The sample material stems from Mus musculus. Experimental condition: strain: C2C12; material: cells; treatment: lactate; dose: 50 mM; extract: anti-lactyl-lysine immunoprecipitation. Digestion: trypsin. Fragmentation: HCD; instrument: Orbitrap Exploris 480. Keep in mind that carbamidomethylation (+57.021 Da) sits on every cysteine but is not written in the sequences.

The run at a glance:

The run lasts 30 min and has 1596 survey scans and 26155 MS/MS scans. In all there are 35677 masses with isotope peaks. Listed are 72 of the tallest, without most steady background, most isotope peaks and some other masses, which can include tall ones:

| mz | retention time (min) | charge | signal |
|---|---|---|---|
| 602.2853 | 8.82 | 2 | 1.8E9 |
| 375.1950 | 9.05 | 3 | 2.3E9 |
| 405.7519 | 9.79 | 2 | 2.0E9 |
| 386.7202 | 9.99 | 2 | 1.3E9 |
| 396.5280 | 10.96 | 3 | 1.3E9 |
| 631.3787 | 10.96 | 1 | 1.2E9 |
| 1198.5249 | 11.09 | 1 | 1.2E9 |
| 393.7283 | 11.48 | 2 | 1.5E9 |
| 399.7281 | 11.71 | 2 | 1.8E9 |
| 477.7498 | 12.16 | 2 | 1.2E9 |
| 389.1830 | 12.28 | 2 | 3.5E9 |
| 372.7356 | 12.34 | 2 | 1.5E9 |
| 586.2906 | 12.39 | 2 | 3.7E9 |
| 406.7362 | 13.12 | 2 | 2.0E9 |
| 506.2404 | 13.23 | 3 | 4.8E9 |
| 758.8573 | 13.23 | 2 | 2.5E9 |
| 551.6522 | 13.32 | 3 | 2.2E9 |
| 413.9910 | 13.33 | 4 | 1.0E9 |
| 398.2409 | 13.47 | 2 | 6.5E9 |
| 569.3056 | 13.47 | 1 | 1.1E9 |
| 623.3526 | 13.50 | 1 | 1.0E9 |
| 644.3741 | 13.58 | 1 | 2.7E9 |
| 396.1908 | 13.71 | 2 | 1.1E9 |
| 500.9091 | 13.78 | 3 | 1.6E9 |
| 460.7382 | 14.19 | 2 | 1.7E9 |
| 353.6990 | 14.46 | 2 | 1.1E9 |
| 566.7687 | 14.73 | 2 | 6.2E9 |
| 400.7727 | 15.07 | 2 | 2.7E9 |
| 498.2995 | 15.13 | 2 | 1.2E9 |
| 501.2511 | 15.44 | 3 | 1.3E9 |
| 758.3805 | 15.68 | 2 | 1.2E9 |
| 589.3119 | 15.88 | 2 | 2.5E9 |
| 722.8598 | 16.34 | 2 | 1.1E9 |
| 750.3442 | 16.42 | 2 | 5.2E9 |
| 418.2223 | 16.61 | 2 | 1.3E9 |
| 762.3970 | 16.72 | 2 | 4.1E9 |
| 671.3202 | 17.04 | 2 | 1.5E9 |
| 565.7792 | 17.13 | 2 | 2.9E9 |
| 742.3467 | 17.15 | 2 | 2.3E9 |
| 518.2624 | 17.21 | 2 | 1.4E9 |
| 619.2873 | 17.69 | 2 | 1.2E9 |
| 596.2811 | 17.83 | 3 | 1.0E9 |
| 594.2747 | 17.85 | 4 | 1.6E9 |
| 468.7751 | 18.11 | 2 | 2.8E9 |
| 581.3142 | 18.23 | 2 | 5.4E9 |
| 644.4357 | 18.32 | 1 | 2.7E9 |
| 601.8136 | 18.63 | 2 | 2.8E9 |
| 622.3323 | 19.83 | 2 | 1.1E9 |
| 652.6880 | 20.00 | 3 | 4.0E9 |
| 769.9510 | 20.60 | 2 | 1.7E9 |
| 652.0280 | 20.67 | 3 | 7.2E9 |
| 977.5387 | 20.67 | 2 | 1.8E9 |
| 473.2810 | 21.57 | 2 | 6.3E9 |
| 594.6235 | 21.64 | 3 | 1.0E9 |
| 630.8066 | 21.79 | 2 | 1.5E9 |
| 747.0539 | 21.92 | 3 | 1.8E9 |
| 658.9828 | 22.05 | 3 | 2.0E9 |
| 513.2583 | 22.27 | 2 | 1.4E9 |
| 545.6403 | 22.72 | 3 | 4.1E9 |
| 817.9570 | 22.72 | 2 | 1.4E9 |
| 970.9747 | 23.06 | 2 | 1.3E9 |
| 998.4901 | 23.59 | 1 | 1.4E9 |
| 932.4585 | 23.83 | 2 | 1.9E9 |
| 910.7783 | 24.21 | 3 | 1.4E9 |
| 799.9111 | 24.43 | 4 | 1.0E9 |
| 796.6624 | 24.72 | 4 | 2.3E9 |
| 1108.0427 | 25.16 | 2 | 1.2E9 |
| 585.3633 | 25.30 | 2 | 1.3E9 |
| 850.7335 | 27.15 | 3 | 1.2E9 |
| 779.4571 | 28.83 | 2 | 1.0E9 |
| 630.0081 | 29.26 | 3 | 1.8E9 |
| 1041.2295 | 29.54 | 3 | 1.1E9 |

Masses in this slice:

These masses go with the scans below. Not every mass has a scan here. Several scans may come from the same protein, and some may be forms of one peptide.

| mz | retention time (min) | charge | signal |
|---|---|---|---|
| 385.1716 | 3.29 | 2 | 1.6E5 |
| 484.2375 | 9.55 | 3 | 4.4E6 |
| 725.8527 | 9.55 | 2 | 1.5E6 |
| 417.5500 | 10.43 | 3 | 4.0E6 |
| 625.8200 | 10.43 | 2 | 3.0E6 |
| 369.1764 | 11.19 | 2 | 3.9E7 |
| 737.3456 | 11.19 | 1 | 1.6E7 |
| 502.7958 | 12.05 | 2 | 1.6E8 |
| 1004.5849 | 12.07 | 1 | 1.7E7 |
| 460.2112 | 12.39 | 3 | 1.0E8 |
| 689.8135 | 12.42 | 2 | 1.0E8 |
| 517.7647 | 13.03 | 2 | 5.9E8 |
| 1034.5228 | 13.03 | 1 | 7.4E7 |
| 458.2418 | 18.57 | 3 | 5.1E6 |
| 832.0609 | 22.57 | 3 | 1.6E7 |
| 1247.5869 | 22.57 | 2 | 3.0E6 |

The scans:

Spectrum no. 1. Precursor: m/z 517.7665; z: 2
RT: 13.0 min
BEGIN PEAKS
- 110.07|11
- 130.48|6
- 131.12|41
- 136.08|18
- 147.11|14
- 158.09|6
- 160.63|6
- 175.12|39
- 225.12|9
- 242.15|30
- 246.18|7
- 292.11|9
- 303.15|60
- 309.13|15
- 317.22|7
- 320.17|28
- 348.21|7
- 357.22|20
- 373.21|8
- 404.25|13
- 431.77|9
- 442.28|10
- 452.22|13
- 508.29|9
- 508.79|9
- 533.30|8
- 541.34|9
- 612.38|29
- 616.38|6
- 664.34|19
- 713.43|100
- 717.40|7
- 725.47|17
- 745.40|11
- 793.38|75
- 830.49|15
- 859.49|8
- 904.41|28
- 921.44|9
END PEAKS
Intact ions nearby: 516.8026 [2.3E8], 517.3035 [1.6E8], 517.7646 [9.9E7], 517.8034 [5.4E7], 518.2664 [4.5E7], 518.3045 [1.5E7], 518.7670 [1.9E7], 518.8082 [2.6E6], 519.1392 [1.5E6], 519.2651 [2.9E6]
First choice: LQEMESAVK
Est. probability: 99%
Close rivals: none found
Source protein: Myosin-9 (Myh9, Q8VDD5)
Fragment matches: 147.11 [y1 +K]; 246.18 [y2 +V]; 317.22 [y3 +A]; 404.25 [y4 +S]; 533.30 [y5 +E]; 664.34 [y6 +M]; 793.38 [y7 +E]; 921.44 [y8 +Q]; 242.15 [b2 +LQ]; 904.41 [y8-NH3]; 452.22 [y8-H2O++]; 225.12 [b2-NH3]

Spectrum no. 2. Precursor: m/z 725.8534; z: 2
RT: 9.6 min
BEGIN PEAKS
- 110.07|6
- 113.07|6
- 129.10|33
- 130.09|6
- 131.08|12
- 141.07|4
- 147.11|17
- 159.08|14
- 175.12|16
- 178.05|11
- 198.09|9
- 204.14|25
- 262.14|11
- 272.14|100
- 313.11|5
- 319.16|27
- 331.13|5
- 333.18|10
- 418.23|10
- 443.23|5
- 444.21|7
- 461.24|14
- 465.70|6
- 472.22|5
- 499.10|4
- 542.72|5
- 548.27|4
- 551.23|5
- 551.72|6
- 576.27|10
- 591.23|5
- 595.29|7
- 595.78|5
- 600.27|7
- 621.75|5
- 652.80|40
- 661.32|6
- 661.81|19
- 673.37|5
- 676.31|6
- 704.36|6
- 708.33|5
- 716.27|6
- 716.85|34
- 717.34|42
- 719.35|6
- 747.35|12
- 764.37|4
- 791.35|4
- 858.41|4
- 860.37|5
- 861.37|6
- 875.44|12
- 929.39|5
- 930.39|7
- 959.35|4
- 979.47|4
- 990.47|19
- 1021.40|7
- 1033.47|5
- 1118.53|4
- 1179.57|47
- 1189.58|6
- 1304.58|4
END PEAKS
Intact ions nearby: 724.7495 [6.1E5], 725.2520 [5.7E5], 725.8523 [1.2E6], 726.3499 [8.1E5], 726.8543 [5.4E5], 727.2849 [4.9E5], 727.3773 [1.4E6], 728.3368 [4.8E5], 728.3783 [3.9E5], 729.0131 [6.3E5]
First choice: RN(deam)AEQFKDQADK
Est. probability: 99%
Close rivals: none found
Source protein: Myosin-9 (Myh9, Q8VDD5)
Fragment matches: 147.11 [y1 +K]; 262.14 [y2 +D]; 333.18 [y3 +A]; 461.24 [y4 +Q]; 576.27 [y5 +D]; 704.36 [y6 +K]; 979.47 [y8 +QF]; 1179.57 [y10 +AE]; 272.14 [b2 +RN(deam)]; 472.22 [b4 +AE]; 600.27 [b5 +Q]; 747.35 [b6 +F]; 875.44 [b7 +K]; 990.47 [b8 +D]; 1118.53 [b9 +Q]; 1189.58 [b10 +A]; 595.29 [b10++]; 1304.58 [b11 +D]; 652.80 [b11++]; 129.10 [y1-H2O]; 130.09 [y1-NH3]; 443.23 [y4-H2O]; 444.21 [y4-NH3]; 858.41 [b7-NH3]; 719.35 [a6]; 716.85 [p-H2O++]; 717.34 [p-NH3++]

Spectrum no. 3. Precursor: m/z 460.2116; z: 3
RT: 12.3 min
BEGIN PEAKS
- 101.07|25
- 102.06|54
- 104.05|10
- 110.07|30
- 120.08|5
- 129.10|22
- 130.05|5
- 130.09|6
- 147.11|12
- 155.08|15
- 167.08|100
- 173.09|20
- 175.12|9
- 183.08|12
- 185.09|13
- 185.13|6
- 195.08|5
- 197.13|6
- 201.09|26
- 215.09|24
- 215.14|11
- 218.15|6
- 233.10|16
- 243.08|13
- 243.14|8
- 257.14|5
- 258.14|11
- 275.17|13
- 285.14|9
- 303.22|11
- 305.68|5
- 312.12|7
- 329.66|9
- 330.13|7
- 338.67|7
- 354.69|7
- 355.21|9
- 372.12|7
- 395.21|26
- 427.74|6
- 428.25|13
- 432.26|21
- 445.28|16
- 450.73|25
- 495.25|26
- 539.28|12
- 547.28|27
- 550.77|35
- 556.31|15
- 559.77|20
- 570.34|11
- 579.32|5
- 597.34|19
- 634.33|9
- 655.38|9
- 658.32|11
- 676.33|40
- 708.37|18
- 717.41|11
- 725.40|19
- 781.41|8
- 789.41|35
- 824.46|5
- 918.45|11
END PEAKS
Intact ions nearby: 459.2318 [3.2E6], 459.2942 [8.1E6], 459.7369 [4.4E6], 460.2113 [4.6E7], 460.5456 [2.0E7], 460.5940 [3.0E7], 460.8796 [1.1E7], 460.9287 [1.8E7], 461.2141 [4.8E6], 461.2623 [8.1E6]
First choice: EMEAELEDERK
Est. probability: 99%
Close rivals: none found
Source protein: Myosin-9 (Myh9, Q8VDD5)
Fragment matches: 147.11 [y1 +K]; 303.22 [y2 +R]; 432.26 [y3 +E]; 547.28 [y4 +D]; 676.33 [y5 +E]; 338.67 [y5++]; 789.41 [y6 +L]; 395.21 [y6++]; 918.45 [y7 +E]; 495.25 [y8++ +A]; 559.77 [y9++ +E]; 129.10 [y1-H2O]; 130.09 [y1-NH3]; 658.32 [y5-H2O]; 329.66 [y5-H2O++]; 450.73 [y7-H2O++]; 550.77 [y9-H2O++]; 243.08 [b2-H2O]; 372.12 [b3-H2O]; 102.06 [a1]; 233.10 [a2]; 173.09 [EA-CO internal]; 183.08 [EA-H2O internal]; 201.09 [EA internal]; 215.14 [EL-CO internal]; 243.14 [EL internal]; 312.12 [EAE-H2O internal]; 330.13 [EAE internal]; 104.05 [imm(M)]
Probable second peptide in the scan: KLDAQVQELHAK [z=3] - 218.15 [y2]; 355.21 [y3]; 428.25 [b4]; 556.31 [b5]; 597.34 [y5]; 655.38 [b6]; 725.40 [y6]; 824.46 [y7]

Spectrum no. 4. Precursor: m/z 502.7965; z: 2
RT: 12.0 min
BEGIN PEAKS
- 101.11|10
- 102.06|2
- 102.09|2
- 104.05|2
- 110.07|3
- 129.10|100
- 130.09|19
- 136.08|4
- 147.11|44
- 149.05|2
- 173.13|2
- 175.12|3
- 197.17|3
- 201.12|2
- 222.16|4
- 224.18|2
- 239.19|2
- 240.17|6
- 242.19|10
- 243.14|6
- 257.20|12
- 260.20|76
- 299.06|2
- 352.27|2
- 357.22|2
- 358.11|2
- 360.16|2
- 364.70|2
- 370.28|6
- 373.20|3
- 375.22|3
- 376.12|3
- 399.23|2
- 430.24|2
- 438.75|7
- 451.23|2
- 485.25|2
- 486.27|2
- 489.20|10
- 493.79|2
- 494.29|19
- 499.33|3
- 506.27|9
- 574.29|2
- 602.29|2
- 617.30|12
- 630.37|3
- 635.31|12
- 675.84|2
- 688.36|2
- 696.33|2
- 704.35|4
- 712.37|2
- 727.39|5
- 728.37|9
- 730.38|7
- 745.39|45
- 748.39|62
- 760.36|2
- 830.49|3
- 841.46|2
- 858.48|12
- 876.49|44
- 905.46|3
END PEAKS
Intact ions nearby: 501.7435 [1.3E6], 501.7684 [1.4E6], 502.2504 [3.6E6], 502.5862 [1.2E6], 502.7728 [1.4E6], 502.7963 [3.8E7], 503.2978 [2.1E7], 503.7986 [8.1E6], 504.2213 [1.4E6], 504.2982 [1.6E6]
First choice: KKLEMDLK
Est. probability: 99%
Close rivals: none found
Source protein: Myosin-9 (Myh9, Q8VDD5)
Fragment matches: 147.11 [y1 +K]; 260.20 [y2 +L]; 375.22 [y3 +D]; 506.27 [y4 +M]; 635.31 [y5 +E]; 748.39 [y6 +L]; 876.49 [y7 +K]; 438.75 [y7++]; 257.20 [b2 +KK]; 370.28 [b3 +L]; 499.33 [b4 +E]; 630.37 [b5 +M]; 745.39 [b6 +D]; 373.20 [b6++]; 858.48 [b7 +L]; 129.10 [y1-H2O]; 130.09 [y1-NH3]; 242.19 [y2-H2O]; 357.22 [y3-H2O]; 617.30 [y5-H2O]; 730.38 [y6-H2O]; 239.19 [b2-H2O]; 240.17 [b2-NH3]; 352.27 [b3-H2O]; 727.39 [b6-H2O]; 728.37 [b6-NH3]; 101.11 [a1]; 493.79 [p-H2O++]; 494.29 [p-NH3++]; 243.14 [LE internal]; 358.11 [EMD-H2O internal]; 360.16 [MDL internal]; 376.12 [EMD internal]; 489.20 [LEMD internal]; 102.06 [imm(E)]; 104.05 [imm(M)]

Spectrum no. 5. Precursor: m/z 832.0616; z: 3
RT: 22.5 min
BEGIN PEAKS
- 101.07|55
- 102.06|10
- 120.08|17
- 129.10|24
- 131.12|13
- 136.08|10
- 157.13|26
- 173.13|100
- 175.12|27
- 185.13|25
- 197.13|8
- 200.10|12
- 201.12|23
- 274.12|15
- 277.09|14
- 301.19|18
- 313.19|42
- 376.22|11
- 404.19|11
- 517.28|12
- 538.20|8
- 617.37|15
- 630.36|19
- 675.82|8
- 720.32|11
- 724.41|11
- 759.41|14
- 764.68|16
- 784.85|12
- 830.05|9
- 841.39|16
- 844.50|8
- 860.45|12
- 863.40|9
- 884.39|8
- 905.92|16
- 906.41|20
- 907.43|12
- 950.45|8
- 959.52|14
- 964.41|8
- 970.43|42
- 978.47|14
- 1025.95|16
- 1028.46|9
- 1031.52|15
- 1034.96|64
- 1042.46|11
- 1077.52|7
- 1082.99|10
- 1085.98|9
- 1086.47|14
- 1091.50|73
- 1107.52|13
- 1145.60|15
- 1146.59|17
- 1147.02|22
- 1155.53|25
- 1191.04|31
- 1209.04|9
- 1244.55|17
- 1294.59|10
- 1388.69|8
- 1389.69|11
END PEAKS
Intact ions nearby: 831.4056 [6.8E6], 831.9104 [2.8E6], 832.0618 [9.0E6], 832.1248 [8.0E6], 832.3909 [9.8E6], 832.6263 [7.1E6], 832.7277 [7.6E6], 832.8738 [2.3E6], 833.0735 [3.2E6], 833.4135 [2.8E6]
First choice: IAQLEEELEEEQGNTELINDR plus a sodium ion in place of a proton (+21.982 Da), site not determined
Est. probability: 90%
Close rivals: none found
Source protein: Myosin-9 (Myh9, Q8VDD5)
Fragment matches: 175.12 [y1 +R]; 404.19 [y3 +ND]; 630.36 [y5 +LI]; 759.41 [y6 +E]; 860.45 [y7 +T]; 1031.52 [y9 +GN]; 720.32 [y12++ +EE(na)Q]; 784.85 [y13++ +E]; 841.39 [y14++ +L]; 905.92 [y15++ +E]; 970.43 [y16++ +E]; 1034.96 [y17++ +E]; 1091.50 [y18++ +L]; 1155.53 [y19++ +Q]; 1191.04 [y20++ +A]; 185.13 [b2 +IA]; 313.19 [b3 +Q]; 1025.95 [y17-H2O++]; 1082.99 [y18-NH3++]; 1147.02 [y19-NH3++]; 157.13 [a2]; 200.10 [AQ internal]; 101.07 [imm(Q)]; 102.06 [imm(E)]; 906.41 [y15++ M+1]

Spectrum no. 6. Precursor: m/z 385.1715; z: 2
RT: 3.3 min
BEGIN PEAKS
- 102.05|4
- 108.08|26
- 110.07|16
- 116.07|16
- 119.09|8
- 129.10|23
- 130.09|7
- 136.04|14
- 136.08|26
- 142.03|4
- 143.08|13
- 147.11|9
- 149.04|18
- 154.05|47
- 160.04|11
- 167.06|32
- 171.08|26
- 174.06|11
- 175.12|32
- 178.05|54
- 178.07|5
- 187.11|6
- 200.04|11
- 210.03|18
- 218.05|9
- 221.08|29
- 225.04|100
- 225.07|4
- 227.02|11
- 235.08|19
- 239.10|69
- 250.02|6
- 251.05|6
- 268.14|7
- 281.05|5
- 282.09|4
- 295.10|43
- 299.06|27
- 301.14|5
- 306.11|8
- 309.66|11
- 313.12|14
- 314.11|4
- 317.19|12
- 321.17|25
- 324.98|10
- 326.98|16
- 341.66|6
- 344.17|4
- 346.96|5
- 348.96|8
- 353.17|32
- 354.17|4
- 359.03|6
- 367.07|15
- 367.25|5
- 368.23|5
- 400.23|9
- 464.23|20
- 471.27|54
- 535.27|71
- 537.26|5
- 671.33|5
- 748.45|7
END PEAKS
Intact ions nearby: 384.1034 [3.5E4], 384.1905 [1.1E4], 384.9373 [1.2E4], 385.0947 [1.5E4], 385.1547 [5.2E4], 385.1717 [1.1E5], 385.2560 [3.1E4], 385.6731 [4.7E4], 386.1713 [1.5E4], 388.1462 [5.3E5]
First choice: SM(ox)AM(ox)AAR
Est. probability: 99%
Close rivals: none found
Source protein: Myosin-9 (Myh9, Q8VDD5)
Fragment matches: 175.12 [y1 +R]; 317.19 [y3 +AA]; 464.23 [y4 +M(ox)]; 535.27 [y5 +A]; 268.14 [y5++]; 341.66 [y6++ +M(ox)]; 235.08 [b2 +SM(ox)]; 306.11 [b3 +A]; 400.23 [y4-CH4SO]; 471.27 [y5-CH4SO]; 309.66 [y6-CH4SO++]; 171.08 [b2-CH4SO]; 353.17 [p-CH4SO++]

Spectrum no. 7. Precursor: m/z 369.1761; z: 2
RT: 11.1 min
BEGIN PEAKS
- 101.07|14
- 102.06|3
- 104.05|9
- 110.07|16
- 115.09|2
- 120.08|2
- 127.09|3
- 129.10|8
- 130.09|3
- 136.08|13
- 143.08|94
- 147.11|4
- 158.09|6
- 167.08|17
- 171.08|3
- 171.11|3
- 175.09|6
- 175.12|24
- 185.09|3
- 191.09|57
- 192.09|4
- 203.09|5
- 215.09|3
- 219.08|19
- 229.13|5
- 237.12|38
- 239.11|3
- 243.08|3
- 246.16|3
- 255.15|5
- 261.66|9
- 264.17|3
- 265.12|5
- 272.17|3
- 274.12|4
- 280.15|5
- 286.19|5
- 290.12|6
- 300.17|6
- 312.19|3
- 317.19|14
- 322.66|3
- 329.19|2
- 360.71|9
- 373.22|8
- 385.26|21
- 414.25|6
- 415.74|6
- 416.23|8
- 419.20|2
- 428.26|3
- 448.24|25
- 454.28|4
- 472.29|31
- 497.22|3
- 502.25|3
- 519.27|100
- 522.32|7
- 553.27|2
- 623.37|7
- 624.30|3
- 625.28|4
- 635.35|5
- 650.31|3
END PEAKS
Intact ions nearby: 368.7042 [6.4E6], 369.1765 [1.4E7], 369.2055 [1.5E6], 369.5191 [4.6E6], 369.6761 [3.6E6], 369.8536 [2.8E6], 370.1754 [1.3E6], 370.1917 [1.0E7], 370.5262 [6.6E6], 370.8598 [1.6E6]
First choice: SMAMAAR
Est. probability: 99%
Close rivals: none found
Source protein: Myosin-9 (Myh9, Q8VDD5)
Fragment matches: 175.12 [y1 +R]; 246.16 [y2 +A]; 317.19 [y3 +A]; 448.24 [y4 +M]; 519.27 [y5 +A]; 650.31 [y6 +M]; 219.08 [b2 +SM]; 290.12 [b3 +A]; 158.09 [y1-NH3]; 229.13 [y2-NH3]; 300.17 [y3-NH3]; 502.25 [y5-NH3]; 191.09 [a2]; 274.12 [AMA internal]; 104.05 [imm(M)]

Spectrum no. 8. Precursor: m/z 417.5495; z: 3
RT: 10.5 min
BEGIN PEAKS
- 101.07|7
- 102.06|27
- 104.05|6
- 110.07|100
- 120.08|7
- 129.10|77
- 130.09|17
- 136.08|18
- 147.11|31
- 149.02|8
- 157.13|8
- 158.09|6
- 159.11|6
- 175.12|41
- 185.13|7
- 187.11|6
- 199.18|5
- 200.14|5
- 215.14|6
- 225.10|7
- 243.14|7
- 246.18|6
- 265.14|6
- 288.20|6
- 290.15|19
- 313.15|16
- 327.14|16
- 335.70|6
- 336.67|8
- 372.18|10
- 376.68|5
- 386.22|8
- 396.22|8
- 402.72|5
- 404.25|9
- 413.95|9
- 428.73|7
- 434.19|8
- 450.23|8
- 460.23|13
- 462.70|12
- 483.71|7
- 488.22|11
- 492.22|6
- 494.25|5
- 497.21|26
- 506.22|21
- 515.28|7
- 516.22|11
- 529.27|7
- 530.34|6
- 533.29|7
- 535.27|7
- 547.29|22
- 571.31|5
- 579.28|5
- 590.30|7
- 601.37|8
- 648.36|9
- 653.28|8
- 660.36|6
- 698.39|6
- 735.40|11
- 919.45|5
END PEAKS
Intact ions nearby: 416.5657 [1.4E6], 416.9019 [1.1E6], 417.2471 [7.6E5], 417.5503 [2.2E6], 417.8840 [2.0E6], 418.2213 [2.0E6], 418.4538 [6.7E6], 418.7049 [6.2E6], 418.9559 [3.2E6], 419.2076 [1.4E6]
Against scan 1, this peptide measures about 216.11 Da heavier. Shared peaks include that scan's y1, y2, y4 and y5.
First choice: AKLQ(deam)EM(ox)ESAVK
Est. probability: 85%
Close rivals: none of these - 15%
Source protein: Myosin-9 (Myh9, Q8VDD5)
Fragment matches: 147.11 [y1 +K]; 246.18 [y2 +V]; 159.11 [y3++ +A]; 404.25 [y4 +S]; 533.29 [y5 +E]; 590.30 [y10++]; 200.14 [b2 +AK]; 571.31 [b5 +LQ(deam)E]; 129.10 [y1-H2O]; 130.09 [y1-NH3]; 515.28 [y5-H2O]; 102.06 [imm(E)]; 104.05 [imm(M)]

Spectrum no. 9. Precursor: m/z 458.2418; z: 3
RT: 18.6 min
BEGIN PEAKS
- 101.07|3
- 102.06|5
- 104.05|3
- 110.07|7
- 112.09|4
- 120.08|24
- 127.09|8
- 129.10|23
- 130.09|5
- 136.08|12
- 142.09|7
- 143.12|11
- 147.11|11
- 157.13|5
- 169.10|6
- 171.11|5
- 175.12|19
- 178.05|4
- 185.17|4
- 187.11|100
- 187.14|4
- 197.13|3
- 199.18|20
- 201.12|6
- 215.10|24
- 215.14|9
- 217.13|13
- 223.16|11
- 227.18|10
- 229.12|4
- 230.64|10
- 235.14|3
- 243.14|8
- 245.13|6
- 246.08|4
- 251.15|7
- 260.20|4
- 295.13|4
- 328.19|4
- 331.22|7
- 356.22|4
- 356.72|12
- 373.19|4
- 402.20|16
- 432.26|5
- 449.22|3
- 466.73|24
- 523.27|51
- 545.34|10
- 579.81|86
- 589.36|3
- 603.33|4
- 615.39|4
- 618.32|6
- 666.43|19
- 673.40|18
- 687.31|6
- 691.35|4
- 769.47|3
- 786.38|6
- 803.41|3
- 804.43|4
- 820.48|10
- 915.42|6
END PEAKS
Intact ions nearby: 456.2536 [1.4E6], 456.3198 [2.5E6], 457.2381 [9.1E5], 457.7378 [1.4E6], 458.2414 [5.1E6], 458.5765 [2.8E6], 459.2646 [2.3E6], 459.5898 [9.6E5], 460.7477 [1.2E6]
First choice: DVLLQ(deam)VEDERR
Est. probability: 99%
Close rivals: none found
Source protein: Myosin-9 (Myh9, Q8VDD5)
Fragment matches: 175.12 [y1 +R]; 331.22 [y2 +R]; 230.64 [y3++ +E]; 402.20 [y6++ +VED]; 466.73 [y7++ +Q(deam)]; 523.27 [y8++ +L]; 579.81 [y9++ +L]; 215.10 [b2 +DV]; 328.19 [b3 +L]; 687.31 [y5-NH3]; 786.38 [y6-NH3]; 915.42 [y7-NH3]; 187.11 [a2]; 199.18 [LL-CO internal]; 201.12 [Q(deam)V-CO internal]; 215.14 [LQ(deam)-CO internal]; 227.18 [LL internal]; 229.12 [Q(deam)V internal]; 243.14 [LQ(deam) internal]; 356.22 [LLQ(deam) internal]; 102.06 [imm(E)]; 112.09 [imm(R-NH3)]

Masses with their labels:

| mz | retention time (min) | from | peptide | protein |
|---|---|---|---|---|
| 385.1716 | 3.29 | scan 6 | SM(ox)AM(ox)AAR | Myh9 |
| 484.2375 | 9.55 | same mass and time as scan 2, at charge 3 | RN(deam)AEQFKDQADK | Myh9 |
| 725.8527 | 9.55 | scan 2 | RN(deam)AEQFKDQADK | Myh9 |
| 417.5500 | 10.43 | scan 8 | AKLQ(deam)EM(ox)ESAVK | Myh9 |
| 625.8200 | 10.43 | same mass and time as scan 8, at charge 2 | AKLQ(deam)EM(ox)ESAVK | Myh9 |
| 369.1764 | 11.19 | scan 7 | SMAMAAR | Myh9 |
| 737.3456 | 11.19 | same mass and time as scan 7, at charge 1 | SMAMAAR | Myh9 |
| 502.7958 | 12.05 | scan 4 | KKLEMDLK | Myh9 |
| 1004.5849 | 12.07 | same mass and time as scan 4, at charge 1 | KKLEMDLK | Myh9 |
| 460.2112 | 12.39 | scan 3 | EMEAELEDERK | Myh9 |
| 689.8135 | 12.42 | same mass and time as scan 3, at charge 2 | EMEAELEDERK | Myh9 |
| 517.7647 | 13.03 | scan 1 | LQEMESAVK | Myh9 |
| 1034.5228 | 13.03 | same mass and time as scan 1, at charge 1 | LQEMESAVK | Myh9 |
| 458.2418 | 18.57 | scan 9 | DVLLQ(deam)VEDERR | Myh9 |
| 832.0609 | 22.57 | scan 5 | IAQLEEELEEEQGNTELINDR, carrying a sodium ion in place of a proton (+21.982 Da) at an undetermined site | Myh9 |
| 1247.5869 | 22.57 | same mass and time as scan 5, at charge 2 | IAQLEEELEEEQGNTELINDR with a sodium ion in place of a proton (+21.982 Da); the site is not settled | Myh9 |

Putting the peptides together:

- Scans 1, 2, 3, 4, 5, 6, 7, 8 and 9: 8 peptides of Myosin-9 (Myh9, Q8VDD5). These scans cover residues 1593-1603, 1606-1620, 1731-1751, 1792-1802 and 1846-1867 of its 1960 residues.